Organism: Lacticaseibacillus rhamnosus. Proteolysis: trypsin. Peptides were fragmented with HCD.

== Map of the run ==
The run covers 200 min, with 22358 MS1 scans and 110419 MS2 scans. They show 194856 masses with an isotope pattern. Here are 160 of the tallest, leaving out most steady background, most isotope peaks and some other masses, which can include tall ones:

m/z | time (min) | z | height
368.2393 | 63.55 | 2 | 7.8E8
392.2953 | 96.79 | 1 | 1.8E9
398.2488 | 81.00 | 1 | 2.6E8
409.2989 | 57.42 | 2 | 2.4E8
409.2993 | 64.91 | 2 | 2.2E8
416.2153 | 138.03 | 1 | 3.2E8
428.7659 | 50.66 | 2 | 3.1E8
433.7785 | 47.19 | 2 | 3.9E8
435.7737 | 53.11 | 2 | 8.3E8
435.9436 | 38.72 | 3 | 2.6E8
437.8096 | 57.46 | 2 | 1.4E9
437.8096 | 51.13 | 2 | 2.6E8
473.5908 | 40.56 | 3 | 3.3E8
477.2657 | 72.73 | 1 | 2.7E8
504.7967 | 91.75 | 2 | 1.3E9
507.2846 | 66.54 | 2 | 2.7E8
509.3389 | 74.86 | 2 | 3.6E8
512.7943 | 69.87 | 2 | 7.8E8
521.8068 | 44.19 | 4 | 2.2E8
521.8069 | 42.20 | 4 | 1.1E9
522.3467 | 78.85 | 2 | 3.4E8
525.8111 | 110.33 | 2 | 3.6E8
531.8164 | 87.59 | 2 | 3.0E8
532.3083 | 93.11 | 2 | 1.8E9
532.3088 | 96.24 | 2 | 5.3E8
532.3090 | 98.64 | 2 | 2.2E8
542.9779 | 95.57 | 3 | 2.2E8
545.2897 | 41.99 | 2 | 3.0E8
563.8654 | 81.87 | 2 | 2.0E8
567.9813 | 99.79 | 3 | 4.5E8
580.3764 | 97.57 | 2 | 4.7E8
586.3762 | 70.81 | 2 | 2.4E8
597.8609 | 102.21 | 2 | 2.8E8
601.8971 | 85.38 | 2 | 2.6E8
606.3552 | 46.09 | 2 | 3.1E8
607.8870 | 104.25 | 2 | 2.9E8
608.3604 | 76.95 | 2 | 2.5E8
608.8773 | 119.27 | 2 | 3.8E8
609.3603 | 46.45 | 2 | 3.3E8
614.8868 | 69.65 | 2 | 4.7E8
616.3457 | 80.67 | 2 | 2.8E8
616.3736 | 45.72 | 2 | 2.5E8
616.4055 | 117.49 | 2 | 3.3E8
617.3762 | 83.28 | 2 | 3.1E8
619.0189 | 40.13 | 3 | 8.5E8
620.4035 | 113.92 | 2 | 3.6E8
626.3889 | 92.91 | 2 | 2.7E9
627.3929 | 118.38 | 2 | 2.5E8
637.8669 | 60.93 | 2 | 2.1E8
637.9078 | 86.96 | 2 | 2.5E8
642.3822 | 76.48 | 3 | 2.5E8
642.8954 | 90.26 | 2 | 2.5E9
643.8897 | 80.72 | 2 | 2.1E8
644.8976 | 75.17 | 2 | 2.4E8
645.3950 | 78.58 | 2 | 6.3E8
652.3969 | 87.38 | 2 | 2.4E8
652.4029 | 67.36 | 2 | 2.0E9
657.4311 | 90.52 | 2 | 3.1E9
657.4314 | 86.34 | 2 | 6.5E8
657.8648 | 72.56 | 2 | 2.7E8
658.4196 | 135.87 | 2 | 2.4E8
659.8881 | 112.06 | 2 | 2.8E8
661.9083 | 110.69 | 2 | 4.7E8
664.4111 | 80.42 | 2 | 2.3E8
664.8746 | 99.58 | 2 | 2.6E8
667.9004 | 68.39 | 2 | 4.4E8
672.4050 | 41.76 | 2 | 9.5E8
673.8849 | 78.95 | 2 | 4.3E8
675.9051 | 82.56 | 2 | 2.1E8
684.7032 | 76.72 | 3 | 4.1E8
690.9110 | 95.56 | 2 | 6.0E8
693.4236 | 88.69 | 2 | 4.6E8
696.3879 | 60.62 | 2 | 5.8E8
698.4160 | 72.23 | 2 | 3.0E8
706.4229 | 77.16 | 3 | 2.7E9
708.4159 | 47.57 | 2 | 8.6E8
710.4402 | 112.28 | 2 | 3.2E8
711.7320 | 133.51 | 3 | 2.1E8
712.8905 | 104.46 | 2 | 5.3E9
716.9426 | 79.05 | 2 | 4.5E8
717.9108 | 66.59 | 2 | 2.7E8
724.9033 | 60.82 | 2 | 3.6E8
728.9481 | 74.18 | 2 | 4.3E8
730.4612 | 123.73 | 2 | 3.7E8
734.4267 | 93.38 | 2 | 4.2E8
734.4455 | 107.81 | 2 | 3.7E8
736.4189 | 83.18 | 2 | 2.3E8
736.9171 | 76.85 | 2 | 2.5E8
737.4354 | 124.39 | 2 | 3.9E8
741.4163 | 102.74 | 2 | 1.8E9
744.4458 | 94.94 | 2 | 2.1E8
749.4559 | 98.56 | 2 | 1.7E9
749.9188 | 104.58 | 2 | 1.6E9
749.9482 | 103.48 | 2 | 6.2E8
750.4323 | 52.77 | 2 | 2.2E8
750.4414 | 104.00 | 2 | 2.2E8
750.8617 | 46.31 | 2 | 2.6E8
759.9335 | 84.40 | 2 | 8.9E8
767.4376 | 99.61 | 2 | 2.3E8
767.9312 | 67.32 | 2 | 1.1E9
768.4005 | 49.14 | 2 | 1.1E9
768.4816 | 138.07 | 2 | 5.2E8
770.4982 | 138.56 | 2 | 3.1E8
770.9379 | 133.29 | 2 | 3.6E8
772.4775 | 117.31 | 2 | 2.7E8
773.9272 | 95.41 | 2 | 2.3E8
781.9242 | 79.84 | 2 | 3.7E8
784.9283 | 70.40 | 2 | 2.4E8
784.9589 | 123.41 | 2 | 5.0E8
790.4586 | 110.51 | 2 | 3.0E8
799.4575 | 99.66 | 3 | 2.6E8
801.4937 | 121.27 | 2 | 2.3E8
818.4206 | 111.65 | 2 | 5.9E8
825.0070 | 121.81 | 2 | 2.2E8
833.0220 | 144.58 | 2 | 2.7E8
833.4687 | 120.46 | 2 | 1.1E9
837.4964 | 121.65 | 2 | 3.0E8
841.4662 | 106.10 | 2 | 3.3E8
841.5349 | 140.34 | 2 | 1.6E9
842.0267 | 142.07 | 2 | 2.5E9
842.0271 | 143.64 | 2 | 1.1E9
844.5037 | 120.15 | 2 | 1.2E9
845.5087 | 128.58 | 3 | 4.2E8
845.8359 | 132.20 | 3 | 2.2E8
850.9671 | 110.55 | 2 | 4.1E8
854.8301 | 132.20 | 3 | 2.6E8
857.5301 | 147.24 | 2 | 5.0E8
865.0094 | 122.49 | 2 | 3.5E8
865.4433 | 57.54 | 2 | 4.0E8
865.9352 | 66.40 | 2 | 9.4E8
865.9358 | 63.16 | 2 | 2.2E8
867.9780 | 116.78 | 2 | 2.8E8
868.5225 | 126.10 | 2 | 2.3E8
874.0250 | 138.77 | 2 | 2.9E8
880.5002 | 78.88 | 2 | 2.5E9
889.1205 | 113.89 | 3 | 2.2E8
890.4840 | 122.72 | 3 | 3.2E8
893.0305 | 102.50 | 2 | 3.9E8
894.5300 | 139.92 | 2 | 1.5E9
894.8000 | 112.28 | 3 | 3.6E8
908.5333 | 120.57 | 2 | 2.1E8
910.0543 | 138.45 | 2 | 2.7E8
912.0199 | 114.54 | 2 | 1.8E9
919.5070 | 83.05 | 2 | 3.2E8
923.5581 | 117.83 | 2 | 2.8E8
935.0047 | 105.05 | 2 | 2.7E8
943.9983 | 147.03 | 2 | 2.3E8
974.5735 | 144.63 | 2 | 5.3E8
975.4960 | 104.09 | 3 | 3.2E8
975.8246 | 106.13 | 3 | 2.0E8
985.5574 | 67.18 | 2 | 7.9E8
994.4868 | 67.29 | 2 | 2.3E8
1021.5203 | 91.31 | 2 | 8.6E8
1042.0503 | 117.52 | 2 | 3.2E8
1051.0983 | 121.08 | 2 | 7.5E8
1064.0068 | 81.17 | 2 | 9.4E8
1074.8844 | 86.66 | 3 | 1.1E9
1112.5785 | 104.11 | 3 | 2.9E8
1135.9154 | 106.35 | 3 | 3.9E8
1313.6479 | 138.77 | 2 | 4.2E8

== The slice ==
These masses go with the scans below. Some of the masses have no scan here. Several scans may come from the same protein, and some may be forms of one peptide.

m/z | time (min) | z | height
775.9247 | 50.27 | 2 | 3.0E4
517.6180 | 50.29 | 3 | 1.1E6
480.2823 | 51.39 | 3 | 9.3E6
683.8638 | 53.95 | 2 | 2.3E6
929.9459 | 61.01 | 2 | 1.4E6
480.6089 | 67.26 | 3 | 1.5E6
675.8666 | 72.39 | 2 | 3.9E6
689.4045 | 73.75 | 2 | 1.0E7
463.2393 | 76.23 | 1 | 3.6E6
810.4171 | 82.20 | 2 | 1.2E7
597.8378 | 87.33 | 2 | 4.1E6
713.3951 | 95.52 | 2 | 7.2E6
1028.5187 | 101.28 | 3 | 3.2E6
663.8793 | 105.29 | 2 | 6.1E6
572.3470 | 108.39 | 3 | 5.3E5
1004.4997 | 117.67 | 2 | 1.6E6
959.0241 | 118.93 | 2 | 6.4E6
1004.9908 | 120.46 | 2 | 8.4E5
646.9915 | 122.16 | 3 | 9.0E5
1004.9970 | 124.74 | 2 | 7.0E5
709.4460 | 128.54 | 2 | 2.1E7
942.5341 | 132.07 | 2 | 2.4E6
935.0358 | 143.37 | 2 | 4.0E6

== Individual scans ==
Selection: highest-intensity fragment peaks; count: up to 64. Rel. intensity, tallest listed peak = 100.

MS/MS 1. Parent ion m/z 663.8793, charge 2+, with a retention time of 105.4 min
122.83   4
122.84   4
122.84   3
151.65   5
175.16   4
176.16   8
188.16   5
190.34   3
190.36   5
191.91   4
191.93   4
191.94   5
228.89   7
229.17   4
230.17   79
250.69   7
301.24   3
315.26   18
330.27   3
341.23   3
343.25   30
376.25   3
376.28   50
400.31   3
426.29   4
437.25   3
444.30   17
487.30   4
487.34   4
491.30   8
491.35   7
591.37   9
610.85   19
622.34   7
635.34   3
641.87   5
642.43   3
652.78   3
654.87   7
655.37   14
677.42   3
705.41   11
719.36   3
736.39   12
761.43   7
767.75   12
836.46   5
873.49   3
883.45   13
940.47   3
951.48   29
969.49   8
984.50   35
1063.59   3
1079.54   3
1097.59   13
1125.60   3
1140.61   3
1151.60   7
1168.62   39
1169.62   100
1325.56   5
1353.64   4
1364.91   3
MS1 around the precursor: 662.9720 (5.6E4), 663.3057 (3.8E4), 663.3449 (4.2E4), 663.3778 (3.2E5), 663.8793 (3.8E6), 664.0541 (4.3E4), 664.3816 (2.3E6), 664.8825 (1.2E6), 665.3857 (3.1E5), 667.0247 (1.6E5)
Top candidate: [TMT6plex]-LTFNMDK[TMT6plex] 99%
Protein: Dipeptidase (E6L36_08950, A0A508Z318)
Marked peaks: tag ion (230.17); a1 (315.26); b1 (343.25); y1 (376.28); b2-18 (426.29); b2 (444.30); y2 (491.30); b3 (591.37); y3 (622.34); p-18^2+ (654.87); p-17^2+ (655.37); b4 (705.41); y4-17 (719.36); y4 (736.39); b5 (836.46); y5 (883.45); b6 (951.48); y6 (984.50)

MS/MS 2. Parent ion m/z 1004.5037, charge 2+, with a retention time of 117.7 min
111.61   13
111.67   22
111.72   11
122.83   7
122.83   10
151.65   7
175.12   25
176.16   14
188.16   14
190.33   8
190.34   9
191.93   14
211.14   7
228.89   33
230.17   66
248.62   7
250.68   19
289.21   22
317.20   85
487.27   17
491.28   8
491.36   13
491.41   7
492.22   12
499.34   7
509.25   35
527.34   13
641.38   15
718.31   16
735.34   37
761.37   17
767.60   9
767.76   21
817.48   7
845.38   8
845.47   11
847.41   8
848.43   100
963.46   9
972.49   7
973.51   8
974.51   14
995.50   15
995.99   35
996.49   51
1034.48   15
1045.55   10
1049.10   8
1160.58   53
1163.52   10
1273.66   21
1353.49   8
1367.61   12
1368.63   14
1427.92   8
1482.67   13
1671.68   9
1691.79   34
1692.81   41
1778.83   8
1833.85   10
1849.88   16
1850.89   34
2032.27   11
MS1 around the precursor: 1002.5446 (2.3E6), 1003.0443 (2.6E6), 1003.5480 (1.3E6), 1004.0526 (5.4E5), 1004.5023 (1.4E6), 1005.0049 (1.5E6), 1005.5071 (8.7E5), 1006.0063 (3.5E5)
Top candidate: [TMT6plex]-SPLNGFEADLPENGYR 99%
Protein: Dipeptidase (E6L36_08950, A0A508Z318)
Marked peaks: y1 (175.12); internal-PL (211.14); tag ion (230.17); a1 (289.21); b1 (317.20); y4-17 (492.22); a3 (499.34); y4 (509.25); b3 (527.34); b4 (641.38); y6-17 (718.31); y6 (735.34); a6 (817.48); b6 (845.47); y7 (848.43); y8 (963.46); b7 (974.51); p-18^2+ (995.50); p-17^2+ (995.99); p-17^2+ isotope (996.49); y9 (1034.48); b8 (1045.55); b9 (1160.58); y10 (1163.52); b10 (1273.66); y12 (1367.61); y15 (1691.79)

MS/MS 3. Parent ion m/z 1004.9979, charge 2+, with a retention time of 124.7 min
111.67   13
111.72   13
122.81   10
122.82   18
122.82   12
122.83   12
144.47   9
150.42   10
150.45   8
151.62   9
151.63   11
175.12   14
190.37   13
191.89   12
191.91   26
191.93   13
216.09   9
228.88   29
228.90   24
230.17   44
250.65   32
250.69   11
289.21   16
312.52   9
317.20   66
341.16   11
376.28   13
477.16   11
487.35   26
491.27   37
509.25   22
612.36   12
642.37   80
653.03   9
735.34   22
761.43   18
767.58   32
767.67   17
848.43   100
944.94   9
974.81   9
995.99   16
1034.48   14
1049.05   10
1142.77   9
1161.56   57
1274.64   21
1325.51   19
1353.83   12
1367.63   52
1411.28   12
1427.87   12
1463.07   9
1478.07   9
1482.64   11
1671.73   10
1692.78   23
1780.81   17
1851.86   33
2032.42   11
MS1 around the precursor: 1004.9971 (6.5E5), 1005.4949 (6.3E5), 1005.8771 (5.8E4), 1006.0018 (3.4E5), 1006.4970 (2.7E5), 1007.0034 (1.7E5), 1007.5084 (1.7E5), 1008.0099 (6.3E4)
Compared with scan 2, this peptide measures about 0.99 Da heavier. Recurring here: scan 2's b1, y1, y4, y6, y7, y9 and y12. Shifted by that mass: that scan's b4 to 642.37, b9 to 1161.56, b10 to 1274.64, y15 to 1692.78.
Top candidate: [TMT6plex]-SPLN[Deamidated]GFEADLPENGYR 99%
Protein: Dipeptidase (E6L36_08950, A0A508Z318)
Marked peaks: y1 (175.12); tag ion (230.17); a1 (289.21); b1 (317.20); y4 (509.25); b4 (642.37); y6 (735.34); y7 (848.43); p-18^2+ (995.99); y9 (1034.48); b9 (1161.56); b10 (1274.64); y12 (1367.63); y13 (1482.64); y15 (1692.78)

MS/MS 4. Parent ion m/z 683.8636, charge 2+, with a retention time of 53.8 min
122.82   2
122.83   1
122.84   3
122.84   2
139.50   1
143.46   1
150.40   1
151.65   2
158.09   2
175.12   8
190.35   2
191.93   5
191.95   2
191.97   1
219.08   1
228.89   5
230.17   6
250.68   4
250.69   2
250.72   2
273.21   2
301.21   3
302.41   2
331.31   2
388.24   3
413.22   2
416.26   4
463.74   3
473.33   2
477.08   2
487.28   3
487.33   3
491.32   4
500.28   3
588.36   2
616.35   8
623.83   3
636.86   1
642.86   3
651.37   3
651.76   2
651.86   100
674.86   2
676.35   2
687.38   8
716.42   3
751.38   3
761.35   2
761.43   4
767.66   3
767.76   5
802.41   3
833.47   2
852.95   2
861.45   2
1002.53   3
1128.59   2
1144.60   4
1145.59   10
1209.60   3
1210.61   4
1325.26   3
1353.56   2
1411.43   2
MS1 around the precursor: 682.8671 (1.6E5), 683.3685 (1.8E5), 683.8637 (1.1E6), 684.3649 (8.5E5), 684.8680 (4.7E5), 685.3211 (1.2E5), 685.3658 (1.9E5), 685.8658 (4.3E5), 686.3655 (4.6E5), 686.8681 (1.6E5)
Top candidate: [TMT6plex]-ASIDGSTM[Oxidation]IAR 90%
Protein: Dipeptidase (E6L36_08950, A0A508Z318)
Marked peaks: y1-17 (158.09); y1 (175.12); tag ion (230.17); a1 (273.21); b1 (301.21); b2 (388.24); a3 (473.33); a4 (588.36); b4 (616.35); p-64^2+ (651.86); p-18^2+ (674.86); y6-18 (676.35); y7-64 (687.38); y7 (751.38); y8-64 (802.41); b7 (861.45); y10-64 (1002.53)

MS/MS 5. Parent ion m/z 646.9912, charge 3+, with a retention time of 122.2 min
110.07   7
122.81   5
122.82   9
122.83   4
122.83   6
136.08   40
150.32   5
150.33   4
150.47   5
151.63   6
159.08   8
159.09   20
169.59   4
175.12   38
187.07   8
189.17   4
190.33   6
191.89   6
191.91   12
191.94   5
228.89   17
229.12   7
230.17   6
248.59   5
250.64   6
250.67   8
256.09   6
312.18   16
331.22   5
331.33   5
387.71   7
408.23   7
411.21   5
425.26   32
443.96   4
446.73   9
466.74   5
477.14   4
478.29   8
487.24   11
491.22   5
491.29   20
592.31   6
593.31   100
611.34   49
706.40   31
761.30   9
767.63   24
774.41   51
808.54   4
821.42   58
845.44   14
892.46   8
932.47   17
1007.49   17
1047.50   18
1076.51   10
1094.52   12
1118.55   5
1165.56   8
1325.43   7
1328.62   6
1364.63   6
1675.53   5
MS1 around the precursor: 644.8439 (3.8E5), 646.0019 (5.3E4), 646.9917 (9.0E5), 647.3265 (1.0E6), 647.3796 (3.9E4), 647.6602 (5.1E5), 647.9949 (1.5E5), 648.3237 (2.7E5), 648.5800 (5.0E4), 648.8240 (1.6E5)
Top candidate: [TMT6plex]-TFDIDADSAYWLHR 99%
Protein: Dipeptidase (E6L36_08950, A0A508Z318)
Marked peaks: imm(H) (110.07); imm(Y) (136.08); internal-SA (159.08); imm(W) (159.09); y1 (175.12); internal-DA (187.07); internal-DI (229.12); tag ion (230.17); y2 (312.18); b1 (331.22); y5^2+ (387.71); y3-17 (408.23); y3 (425.26); y7^2+ (466.74); b2 (478.29); internal-FDID (491.22); b3 (593.31); y4 (611.34); b4 (706.40); y5 (774.41); b5 (821.42); y6 (845.44); b6 (892.46); y7 (932.47); b7 (1007.49); y8 (1047.50); b8-18 (1076.51); b8 (1094.52); y9 (1118.55); b9 (1165.56); b10 (1328.62)

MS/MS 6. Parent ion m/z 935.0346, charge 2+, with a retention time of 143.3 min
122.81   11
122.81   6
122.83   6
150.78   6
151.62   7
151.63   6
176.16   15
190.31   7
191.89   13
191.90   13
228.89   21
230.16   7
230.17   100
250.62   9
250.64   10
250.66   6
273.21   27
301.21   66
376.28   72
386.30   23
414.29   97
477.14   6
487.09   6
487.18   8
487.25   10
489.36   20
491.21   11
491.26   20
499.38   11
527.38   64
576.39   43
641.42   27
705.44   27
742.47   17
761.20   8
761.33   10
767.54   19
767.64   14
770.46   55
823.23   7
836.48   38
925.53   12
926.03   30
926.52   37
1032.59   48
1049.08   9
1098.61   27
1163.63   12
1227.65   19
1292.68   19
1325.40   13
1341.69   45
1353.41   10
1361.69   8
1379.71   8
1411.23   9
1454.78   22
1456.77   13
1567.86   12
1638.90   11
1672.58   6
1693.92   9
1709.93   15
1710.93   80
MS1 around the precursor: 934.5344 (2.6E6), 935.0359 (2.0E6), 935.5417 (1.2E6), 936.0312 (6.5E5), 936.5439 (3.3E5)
Top candidate: [TMT6plex]-ALINEYVMESLK[TMT6plex] selected as M+1 99%
Protein: Dipeptidase (E6L36_08950, A0A508Z318)
Marked peaks: tag ion (230.17); a1 (273.21); b1 (301.21); y1 (376.28); a2 (386.30); b2 (414.29); y2 (489.36); a3 (499.38); b3 (527.38); y3 (576.39); b4 (641.42); y4 (705.44); a5 (742.47); b5 (770.46); y5 (836.48); p-18^2+ (925.53); p-17^2+ (926.03); p-17^2+ isotope (926.52); b7 (1032.59); y7 (1098.61); b8 (1163.63); y8 (1227.65); b9 (1292.68); y9 (1341.69); b10-18 (1361.69); b10 (1379.71); y10 (1454.78); y11 (1567.86)

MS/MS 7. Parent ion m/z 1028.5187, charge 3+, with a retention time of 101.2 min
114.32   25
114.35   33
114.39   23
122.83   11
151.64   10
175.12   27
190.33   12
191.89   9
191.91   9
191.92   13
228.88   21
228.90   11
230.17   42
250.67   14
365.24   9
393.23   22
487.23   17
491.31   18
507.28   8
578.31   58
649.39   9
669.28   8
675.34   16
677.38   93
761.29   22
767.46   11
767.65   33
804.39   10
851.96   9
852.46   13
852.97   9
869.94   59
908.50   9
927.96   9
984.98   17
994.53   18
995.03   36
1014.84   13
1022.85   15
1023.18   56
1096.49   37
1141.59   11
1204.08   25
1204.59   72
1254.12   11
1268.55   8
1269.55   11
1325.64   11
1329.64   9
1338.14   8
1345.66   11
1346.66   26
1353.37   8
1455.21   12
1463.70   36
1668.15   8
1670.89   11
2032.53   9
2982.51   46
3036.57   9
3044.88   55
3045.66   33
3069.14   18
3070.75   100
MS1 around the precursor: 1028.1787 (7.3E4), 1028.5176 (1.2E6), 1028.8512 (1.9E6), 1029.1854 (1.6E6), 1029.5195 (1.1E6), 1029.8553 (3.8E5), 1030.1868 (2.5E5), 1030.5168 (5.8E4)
Top candidate: [TMT6plex]-YNAVPNVENDK[TMT6plex]LGDYEESGINER 99%
Protein: Dipeptidase (E6L36_08950, A0A508Z318)
Marked peaks: y1 (175.12); tag ion (230.17); a1 (365.24); b1 (393.23); b2 (507.28); b3 (578.31); a4 (649.39); internal-PNVEND (669.28); y6 (675.34); b4 (677.38); y7 (804.39); b11^2+ (851.96); b11^2+ isotope (852.46); y13^2+ (869.94); b12^2+ (908.50); b14^2+ (994.53); b14^2+ isotope (995.03); p-17^3+ (1022.85); y9 (1096.49); y19^2+ (1204.08); b10 (1345.66); b22^2+ (1455.21)

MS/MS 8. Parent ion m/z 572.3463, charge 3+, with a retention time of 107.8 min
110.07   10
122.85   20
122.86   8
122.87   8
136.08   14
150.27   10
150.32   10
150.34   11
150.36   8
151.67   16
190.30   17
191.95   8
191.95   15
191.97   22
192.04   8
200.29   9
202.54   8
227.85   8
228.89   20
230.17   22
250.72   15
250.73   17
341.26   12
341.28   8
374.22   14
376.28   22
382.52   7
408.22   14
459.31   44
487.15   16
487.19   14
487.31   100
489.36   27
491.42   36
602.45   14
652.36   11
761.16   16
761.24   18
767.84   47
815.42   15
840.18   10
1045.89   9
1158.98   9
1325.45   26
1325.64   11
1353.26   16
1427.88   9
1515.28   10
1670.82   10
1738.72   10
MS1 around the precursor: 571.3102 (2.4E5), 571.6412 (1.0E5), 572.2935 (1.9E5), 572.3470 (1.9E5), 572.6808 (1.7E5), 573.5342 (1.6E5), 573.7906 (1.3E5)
Top candidate: [TMT6plex]-HGVEYLGQLIK[TMT6plex] 80%; alternatively another sequence or form 20%
Protein: Dipeptidase (E6L36_08950, A0A508Z318), if the peptide is right
Marked peaks: imm(H) (110.07); imm(Y) (136.08); tag ion (230.17); y1 (376.28); b5^2+ (408.22); y2 (489.36); y3 (602.45); b4 (652.36); b5 (815.42)

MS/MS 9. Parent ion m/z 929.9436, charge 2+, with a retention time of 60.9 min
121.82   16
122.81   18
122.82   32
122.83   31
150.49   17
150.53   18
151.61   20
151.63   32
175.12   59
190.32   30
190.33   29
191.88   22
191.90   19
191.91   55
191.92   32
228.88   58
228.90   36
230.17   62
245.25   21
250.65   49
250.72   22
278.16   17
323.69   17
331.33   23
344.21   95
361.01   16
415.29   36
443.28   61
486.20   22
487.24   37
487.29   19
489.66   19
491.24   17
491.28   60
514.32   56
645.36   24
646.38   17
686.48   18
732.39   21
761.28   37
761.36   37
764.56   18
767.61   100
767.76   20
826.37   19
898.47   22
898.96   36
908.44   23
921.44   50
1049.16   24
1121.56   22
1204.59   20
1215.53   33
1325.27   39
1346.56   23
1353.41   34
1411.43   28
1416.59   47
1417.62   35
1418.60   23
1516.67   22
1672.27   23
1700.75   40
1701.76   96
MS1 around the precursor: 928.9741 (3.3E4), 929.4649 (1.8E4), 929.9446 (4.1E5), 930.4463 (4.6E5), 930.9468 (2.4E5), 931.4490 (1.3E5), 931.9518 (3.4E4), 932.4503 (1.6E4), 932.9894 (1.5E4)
Top candidate: [TMT6plex]-NVAMSATESTYGNER 90%
Protein: Dipeptidase (E6L36_08950, A0A508Z318)
Marked peaks: y1 (175.12); tag ion (230.17); b1 (344.21); a2 (415.29); b2 (443.28); b3 (514.32); b4 (645.36); b5 (732.39); y7 (826.37); p-17^2+ (921.44)

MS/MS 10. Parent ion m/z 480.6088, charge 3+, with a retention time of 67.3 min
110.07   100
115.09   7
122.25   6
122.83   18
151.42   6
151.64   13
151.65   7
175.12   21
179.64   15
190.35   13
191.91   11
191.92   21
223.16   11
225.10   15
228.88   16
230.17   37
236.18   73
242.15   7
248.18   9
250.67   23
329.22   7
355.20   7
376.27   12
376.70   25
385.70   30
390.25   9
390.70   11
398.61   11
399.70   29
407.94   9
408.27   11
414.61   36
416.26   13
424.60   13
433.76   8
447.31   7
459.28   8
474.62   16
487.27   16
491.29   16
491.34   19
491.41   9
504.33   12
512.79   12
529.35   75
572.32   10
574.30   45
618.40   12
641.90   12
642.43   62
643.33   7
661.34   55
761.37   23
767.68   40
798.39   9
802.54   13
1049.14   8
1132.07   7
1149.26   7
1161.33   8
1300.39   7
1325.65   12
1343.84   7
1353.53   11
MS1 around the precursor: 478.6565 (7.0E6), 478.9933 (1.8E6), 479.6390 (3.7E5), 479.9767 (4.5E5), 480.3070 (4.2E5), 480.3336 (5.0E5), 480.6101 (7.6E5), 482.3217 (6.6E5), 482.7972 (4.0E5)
Top candidate: [TMT6plex]-TQN[Deamidated]SHILQLR 98%
Protein: Dipeptidase (E6L36_08950, A0A508Z318)
Marked peaks: imm(H) (110.07); y1 (175.12); tag ion (230.17); y6^2+ (390.25); b5-18^2+ (390.70); b5^2+ (399.70); y3 (416.26); y7^2+ (433.76); b2 (459.28); b7^2+ (512.79); y4 (529.35); b3 (574.30); y5 (642.43); b4-18 (643.33); b4 (661.34); b5 (798.39)

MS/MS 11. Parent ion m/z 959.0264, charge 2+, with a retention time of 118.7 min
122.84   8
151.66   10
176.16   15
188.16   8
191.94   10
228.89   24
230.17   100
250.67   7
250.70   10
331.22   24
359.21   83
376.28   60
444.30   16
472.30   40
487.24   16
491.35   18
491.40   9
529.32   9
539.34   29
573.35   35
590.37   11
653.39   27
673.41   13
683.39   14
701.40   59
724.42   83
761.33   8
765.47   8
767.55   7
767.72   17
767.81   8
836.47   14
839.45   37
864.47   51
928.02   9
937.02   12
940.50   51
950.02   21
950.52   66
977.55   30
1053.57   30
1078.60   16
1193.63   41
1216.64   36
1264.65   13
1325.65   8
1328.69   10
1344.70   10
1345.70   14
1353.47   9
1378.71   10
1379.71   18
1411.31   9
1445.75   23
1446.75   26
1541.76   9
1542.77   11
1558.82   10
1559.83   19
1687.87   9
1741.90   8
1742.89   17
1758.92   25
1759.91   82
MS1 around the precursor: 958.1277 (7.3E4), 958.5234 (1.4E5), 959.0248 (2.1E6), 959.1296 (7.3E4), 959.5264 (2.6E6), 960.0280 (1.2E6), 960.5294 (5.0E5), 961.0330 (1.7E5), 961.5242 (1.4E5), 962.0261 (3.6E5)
Top candidate: [TMT6plex]-ELTQYLTDANYK[TMT6plex] 99%
Protein: Dipeptidase (E6L36_08950, A0A508Z318)
Marked peaks: tag ion (230.17); a1 (331.22); b1 (359.21); y1 (376.28); a2 (444.30); b2 (472.30); y2 (539.34); b3 (573.35); y3 (653.39); a4 (673.41); b4-18 (683.39); b4 (701.40); y4 (724.42); a5 (836.47); y5 (839.45); b5 (864.47); y6 (940.50); p-18^2+ (950.02); p-17^2+ (950.52); b6 (977.55); y7 (1053.57); b7 (1078.60); b8 (1193.63); y8 (1216.64); b9 (1264.65); y9 (1344.70); y9 isotope (1345.70); b10 (1378.71); y10 (1445.75); y10 isotope (1446.75); b11 (1541.76); b11 isotope (1542.77); y11 (1558.82); y11 isotope (1559.83)

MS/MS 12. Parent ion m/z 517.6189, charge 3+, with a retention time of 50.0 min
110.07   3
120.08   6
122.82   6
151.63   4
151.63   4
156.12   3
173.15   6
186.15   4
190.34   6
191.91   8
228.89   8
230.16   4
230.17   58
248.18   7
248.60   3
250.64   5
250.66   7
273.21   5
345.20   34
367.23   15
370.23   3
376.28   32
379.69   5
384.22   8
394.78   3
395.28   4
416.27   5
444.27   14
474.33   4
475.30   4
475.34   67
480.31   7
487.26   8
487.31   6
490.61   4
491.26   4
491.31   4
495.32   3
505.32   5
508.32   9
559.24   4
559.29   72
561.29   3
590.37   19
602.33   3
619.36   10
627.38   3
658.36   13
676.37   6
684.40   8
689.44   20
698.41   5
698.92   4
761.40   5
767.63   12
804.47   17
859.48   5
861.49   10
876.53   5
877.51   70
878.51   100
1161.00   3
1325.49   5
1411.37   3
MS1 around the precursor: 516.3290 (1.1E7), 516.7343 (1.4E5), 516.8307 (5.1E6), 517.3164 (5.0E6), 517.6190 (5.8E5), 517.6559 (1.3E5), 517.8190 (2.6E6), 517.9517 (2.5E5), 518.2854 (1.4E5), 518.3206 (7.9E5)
Top candidate: [TMT6plex]-HIFGTM[Oxidation]NEK[TMT6plex] 90%
Protein: Dipeptidase (E6L36_08950, A0A508Z318)
Marked peaks: imm(H) (110.07); imm(F) (120.08); tag ion (230.17); b1 (367.23); y1 (376.28); b5-18^2+ (384.22); b2 (480.31); y2-18 (487.31); y2 (505.32); y3-17 (602.33); y3 (619.36); b3 (627.38); b4 (684.40)

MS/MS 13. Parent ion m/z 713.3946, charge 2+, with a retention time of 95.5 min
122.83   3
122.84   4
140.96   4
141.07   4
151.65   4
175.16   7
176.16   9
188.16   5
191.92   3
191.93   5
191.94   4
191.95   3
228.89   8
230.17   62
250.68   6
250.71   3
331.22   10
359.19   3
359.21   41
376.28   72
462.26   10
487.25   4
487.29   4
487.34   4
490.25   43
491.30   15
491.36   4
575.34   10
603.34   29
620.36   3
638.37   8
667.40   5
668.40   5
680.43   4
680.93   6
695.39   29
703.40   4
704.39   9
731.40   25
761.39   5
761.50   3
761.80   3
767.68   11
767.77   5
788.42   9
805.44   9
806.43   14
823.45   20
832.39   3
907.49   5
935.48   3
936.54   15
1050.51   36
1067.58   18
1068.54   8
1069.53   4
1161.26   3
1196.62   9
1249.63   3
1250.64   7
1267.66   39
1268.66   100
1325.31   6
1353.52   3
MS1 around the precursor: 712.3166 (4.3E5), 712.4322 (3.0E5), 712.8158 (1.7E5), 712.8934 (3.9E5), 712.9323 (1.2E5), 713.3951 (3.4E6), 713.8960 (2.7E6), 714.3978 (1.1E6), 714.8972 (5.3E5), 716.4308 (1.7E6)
Top candidate: [TMT6plex]-EMIQGFDK[TMT6plex] 99%
Protein: Dipeptidase (E6L36_08950, A0A508Z318)
Marked peaks: tag ion (230.17); a1 (331.22); b1 (359.21); y1 (376.28); a2 (462.26); b2 (490.25); y2 (491.30); a3 (575.34); b3 (603.34); y3-18 (620.36); y3 (638.37); y4 (695.39); a4 (703.40); p-18^2+ (704.39); b4 (731.40); b5 (788.42); y5-18 (805.44); y5-17 (806.43); y5 (823.45); a6 (907.49); b6 (935.48); y6 (936.54); b7 (1050.51); y7 (1067.58)

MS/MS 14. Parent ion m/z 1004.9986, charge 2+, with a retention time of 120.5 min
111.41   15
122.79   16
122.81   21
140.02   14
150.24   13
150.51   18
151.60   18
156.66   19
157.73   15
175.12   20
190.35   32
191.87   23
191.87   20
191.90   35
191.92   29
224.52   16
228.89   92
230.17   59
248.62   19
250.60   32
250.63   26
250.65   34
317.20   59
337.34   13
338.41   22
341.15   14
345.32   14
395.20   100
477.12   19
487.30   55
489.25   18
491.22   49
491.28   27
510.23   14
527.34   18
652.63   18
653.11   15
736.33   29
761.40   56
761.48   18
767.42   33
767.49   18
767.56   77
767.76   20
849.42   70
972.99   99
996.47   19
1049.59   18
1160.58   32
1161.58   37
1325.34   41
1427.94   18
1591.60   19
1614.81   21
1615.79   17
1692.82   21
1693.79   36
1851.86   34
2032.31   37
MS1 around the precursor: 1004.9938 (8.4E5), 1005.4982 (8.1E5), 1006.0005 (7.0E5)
Against scan 2, this peptide measures about 0.99 Da heavier. The peaks in common include that scan's b1, b3, b9 and y1. Shifted by that mass: scan 2's y4 to 510.23, y6 to 736.33, y7 to 849.42.
Top candidate: [TMT6plex]-SPLNGFEADLPEN[Deamidated]GYR 80%; alternatively another sequence or form 20%
Protein: Dipeptidase (E6L36_08950, A0A508Z318), if the peptide is right
Marked peaks: y1 (175.12); tag ion (230.17); b1 (317.20); y3 (395.20); y4 (510.23); b3 (527.34); y6 (736.33); y7 (849.42); p-17^2+ (996.47); b9 (1160.58); b9 isotope (1161.58)

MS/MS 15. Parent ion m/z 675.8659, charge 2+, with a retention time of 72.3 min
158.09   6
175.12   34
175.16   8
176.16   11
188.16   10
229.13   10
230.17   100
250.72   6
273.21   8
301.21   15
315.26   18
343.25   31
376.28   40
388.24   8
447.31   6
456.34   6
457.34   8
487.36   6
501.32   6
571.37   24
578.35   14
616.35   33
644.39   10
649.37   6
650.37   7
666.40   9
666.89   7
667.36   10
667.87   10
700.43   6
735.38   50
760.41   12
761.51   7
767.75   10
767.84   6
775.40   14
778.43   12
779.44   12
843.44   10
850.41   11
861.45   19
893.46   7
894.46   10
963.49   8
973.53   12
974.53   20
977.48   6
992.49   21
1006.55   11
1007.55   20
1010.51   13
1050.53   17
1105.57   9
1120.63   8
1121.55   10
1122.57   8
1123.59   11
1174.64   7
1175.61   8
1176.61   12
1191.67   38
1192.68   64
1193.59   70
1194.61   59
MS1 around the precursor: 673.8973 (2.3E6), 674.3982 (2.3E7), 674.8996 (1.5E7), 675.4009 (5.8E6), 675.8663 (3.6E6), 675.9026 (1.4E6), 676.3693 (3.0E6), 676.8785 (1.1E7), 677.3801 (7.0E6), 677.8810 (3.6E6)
Against scan 4, the neutral mass is about 16.00 Da lighter. Shared peaks include scan 4's b1, b2, b4, b7 and y1. Moved by the same mass: that scan's y7 to 735.38.
Top candidate: [TMT6plex]-ASIDGSTMIAR 99%
Protein: Dipeptidase (E6L36_08950, A0A508Z318)
Marked peaks: y1-17 (158.09); y1 (175.12); y2-17 (229.13); tag ion (230.17); a1 (273.21); b1 (301.21); b2 (388.24); b3 (501.32); b4 (616.35); y7 (735.38); b6 (760.41); b7-18 (843.44); y8 (850.41); b7 (861.45); y9 (963.49); b8 (992.49); y10 (1050.53); b9 (1105.57); b10 (1176.61)

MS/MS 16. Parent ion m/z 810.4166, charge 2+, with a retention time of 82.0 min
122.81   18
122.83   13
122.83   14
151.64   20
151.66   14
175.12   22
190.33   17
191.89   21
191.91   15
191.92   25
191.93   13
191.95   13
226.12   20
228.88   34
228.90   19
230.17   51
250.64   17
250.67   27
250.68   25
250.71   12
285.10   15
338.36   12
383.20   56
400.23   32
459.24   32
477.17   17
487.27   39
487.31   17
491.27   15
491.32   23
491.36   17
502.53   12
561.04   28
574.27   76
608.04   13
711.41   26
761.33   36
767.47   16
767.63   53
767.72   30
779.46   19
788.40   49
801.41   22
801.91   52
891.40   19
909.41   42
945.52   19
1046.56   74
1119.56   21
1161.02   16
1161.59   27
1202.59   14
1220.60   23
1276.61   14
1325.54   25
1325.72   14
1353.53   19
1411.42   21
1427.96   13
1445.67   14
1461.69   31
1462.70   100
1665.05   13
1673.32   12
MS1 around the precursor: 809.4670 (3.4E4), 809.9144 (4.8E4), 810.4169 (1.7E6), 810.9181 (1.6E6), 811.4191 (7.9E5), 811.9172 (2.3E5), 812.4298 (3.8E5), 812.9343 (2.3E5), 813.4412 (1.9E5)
Top candidate: [TMT6plex]-NDDTFSPLTPQR 99%
Protein: Dipeptidase (E6L36_08950, A0A508Z318)
Marked peaks: y1 (175.12); tag ion (230.17); y3-17 (383.20); y3 (400.23); b2 (459.24); b3 (574.27); y6 (711.41); p-18^2+ (801.41); p-17^2+ (801.91); b6-18 (891.40); b6 (909.41); y8 (945.52); y9 (1046.56); b8 (1119.56); y10 (1161.59); b9-18 (1202.59); b9 (1220.60); y11 (1276.61)

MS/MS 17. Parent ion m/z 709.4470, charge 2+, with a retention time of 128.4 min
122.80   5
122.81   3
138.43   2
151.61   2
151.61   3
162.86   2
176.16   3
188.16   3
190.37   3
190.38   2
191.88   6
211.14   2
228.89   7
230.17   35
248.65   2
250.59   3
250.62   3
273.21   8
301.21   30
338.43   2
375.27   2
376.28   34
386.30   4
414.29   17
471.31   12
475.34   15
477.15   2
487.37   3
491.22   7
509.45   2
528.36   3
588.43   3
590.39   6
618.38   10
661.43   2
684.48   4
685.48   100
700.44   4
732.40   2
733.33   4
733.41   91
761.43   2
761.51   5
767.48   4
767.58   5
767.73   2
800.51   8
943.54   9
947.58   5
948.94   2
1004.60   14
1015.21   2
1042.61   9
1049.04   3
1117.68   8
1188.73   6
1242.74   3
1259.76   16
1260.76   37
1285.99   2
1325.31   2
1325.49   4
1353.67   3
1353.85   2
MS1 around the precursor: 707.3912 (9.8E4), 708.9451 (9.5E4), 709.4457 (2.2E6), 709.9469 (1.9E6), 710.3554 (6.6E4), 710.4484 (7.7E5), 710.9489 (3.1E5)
Top candidate: [TMT6plex]-ALGFDPLVK[TMT6plex] 99%
Protein: Dipeptidase (E6L36_08950, A0A508Z318)
Marked peaks: internal-PL (211.14); tag ion (230.17); a1 (273.21); b1 (301.21); y1 (376.28); a2 (386.30); b2 (414.29); b3 (471.31); y2 (475.34); y3 (588.43); a4 (590.39); b4 (618.38); y4 (685.48); p-18^2+ (700.44); b5 (733.41); y5 (800.51); b7 (943.54); y6 (947.58); y7 (1004.60); b8 (1042.61); y8 (1117.68)

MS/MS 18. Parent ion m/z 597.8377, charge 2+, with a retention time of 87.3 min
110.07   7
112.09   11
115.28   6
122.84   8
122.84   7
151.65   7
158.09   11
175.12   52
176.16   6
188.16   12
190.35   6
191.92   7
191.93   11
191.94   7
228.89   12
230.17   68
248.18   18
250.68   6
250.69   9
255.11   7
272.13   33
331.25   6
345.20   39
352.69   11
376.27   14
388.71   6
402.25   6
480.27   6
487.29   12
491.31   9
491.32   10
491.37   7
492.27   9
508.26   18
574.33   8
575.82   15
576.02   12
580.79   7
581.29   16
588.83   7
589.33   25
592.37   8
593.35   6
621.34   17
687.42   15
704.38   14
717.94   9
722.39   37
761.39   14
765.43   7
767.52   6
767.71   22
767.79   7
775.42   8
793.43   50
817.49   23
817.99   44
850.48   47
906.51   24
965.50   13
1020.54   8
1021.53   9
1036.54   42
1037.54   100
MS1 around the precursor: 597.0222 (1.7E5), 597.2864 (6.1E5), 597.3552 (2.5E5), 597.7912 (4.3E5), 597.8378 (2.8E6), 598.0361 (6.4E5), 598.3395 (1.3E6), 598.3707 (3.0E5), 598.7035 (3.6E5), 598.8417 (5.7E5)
Top candidate: [TMT6plex]-DYLTALNR 99%
Protein: Dipeptidase (E6L36_08950, A0A508Z318)
Marked peaks: imm(R-17) (112.09); y1-17 (158.09); y1 (175.12); tag ion (230.17); y2-17 (272.13); b1 (345.20); y3 (402.25); a2 (480.27); b2 (508.26); y5 (574.33); p-18^2+ (588.83); p-17^2+ (589.33); a3 (593.35); b3 (621.34); y6 (687.42); b4-18 (704.38); b4 (722.39); a5 (765.43); b5-18 (775.42); b5 (793.43); y7 (850.48); b6 (906.51)

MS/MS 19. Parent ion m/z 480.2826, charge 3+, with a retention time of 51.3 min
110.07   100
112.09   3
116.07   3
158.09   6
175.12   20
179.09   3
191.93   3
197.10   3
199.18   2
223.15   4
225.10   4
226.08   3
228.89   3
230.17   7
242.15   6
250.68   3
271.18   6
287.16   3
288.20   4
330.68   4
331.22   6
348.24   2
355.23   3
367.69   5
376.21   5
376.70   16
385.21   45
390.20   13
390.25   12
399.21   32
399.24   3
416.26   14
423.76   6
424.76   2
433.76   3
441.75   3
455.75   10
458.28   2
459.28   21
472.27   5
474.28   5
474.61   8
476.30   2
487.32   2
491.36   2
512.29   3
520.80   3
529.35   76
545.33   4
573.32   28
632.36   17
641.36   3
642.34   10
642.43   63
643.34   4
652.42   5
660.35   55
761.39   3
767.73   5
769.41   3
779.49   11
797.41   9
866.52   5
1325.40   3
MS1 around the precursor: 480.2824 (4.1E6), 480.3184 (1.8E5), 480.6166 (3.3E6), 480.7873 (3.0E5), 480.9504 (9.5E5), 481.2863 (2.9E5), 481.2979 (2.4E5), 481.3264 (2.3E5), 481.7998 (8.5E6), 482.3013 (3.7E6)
Relative to scan 10, the neutral mass is about 0.98 Da lighter. The peaks in common include that scan's b2, y1, y3, y4, y5, y6^2+ and y7^2+. Moved by the same mass, divided by the ion's charge: scan 10's b3 to 573.32, b4 to 660.35, b5 to 797.41, b5^2+ to 399.21, b7^2+ to 512.29.
Top candidate: [TMT6plex]-TQNSHILQLR 99%
Protein: Dipeptidase (E6L36_08950, A0A508Z318)
Marked peaks: imm(H) (110.07); imm(R-17) (112.09); y1-17 (158.09); y1 (175.12); internal-SH-28 (197.10); internal-SH (225.10); tag ion (230.17); internal-LQ (242.15); y2-17 (271.18); y2 (288.20); b1 (331.22); internal-ILQ (355.23); b5-18^2+ (390.20); y6^2+ (390.25); b5^2+ (399.21); y3-17 (399.24); y3 (416.26); y7-18^2+ (424.76); y7^2+ (433.76); b6^2+ (455.75); b2 (459.28); p-18^3+ (474.28); p-17^3+ (474.61); b7^2+ (512.29); y4 (529.35); a3 (545.33); b3 (573.32); a4 (632.36); b4-18 (642.34); y5 (642.43); b4 (660.35); a5 (769.41); y6 (779.49); b5 (797.41); y7 (866.52)

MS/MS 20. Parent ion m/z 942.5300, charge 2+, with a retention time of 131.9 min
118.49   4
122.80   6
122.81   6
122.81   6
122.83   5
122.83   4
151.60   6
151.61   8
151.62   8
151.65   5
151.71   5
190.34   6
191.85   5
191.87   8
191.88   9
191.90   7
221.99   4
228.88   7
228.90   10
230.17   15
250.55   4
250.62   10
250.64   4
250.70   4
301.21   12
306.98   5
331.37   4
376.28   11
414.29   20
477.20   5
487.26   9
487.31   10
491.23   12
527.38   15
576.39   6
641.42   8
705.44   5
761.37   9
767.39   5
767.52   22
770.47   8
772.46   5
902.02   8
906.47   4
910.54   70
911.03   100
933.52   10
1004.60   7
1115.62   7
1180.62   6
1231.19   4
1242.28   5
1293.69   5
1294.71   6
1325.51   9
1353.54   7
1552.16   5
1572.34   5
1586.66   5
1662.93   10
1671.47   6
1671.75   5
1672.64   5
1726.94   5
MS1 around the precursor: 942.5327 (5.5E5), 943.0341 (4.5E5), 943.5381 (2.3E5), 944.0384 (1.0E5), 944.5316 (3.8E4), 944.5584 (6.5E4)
Top candidate: [TMT6plex]-ALINEYVM[Oxidation]ESLK[TMT6plex] 99%
Protein: Dipeptidase (E6L36_08950, A0A508Z318)
Marked peaks: tag ion (230.17); b1 (301.21); y1 (376.28); b2 (414.29); b3 (527.38); y3 (576.39); b4 (641.42); y4 (705.44); b5 (770.47); p-64^2+ (910.54); p-64^2+ isotope (911.03); b6 (933.52); y9-64 (1293.69)

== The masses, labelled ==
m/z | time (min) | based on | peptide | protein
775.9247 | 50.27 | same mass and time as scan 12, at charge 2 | [TMT6plex]-HIFGTM[Oxidation]NEK[TMT6plex] | Dipeptidase (A0A508Z318)
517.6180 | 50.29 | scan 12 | [TMT6plex]-HIFGTM[Oxidation]NEK[TMT6plex] | Dipeptidase (A0A508Z318)
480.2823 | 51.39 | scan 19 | [TMT6plex]-TQNSHILQLR | Dipeptidase (A0A508Z318)
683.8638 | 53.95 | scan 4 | [TMT6plex]-ASIDGSTM[Oxidation]IAR | Dipeptidase (A0A508Z318)
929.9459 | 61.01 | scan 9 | [TMT6plex]-NVAMSATESTYGNER | Dipeptidase (A0A508Z318)
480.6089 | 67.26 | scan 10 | [TMT6plex]-TQN[Deamidated]SHILQLR | Dipeptidase (A0A508Z318)
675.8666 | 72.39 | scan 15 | [TMT6plex]-ASIDGSTMIAR | Dipeptidase (A0A508Z318)
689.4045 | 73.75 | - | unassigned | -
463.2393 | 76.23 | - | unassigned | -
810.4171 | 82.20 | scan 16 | [TMT6plex]-NDDTFSPLTPQR | Dipeptidase (A0A508Z318)
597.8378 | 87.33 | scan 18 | [TMT6plex]-DYLTALNR | Dipeptidase (A0A508Z318)
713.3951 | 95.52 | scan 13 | [TMT6plex]-EMIQGFDK[TMT6plex] | Dipeptidase (A0A508Z318)
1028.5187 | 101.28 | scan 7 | [TMT6plex]-YNAVPNVENDK[TMT6plex]LGDYEESGINER | Dipeptidase (A0A508Z318)
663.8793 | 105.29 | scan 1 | [TMT6plex]-LTFNMDK[TMT6plex] | Dipeptidase (A0A508Z318)
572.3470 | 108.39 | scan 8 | [TMT6plex]-HGVEYLGQLIK[TMT6plex] (uncertain) | Dipeptidase (A0A508Z318), if the peptide is right
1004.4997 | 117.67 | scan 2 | [TMT6plex]-SPLNGFEADLPENGYR | Dipeptidase (A0A508Z318)
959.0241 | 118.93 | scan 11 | [TMT6plex]-ELTQYLTDANYK[TMT6plex] | Dipeptidase (A0A508Z318)
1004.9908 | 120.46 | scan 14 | [TMT6plex]-SPLNGFEADLPEN[Deamidated]GYR (uncertain) | Dipeptidase (A0A508Z318), if the peptide is right
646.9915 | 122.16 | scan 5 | [TMT6plex]-TFDIDADSAYWLHR | Dipeptidase (A0A508Z318)
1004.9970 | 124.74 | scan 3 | [TMT6plex]-SPLN[Deamidated]GFEADLPENGYR | Dipeptidase (A0A508Z318)
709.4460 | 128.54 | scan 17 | [TMT6plex]-ALGFDPLVK[TMT6plex] | Dipeptidase (A0A508Z318)
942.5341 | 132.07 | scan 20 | [TMT6plex]-ALINEYVM[Oxidation]ESLK[TMT6plex] | Dipeptidase (A0A508Z318)
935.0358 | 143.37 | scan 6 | [TMT6plex]-ALINEYVMESLK[TMT6plex] selected as M+1 | Dipeptidase (A0A508Z318)

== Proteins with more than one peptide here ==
- Scans 1, 2, 3, 4, 5, 6, 7, 9, 10, 11, 12, 13, 15, 16, 17, 18, 19 and 20: 14 peptides of Dipeptidase (E6L36_08950, A0A508Z318). These scans cover residues 16-38, 55-117, 233-241, 320-329, 372-385, 404-411, 415-422, 431-442, 453-464 and 468-474 of its 476 residues. Scans 8 and 14 may belong here too.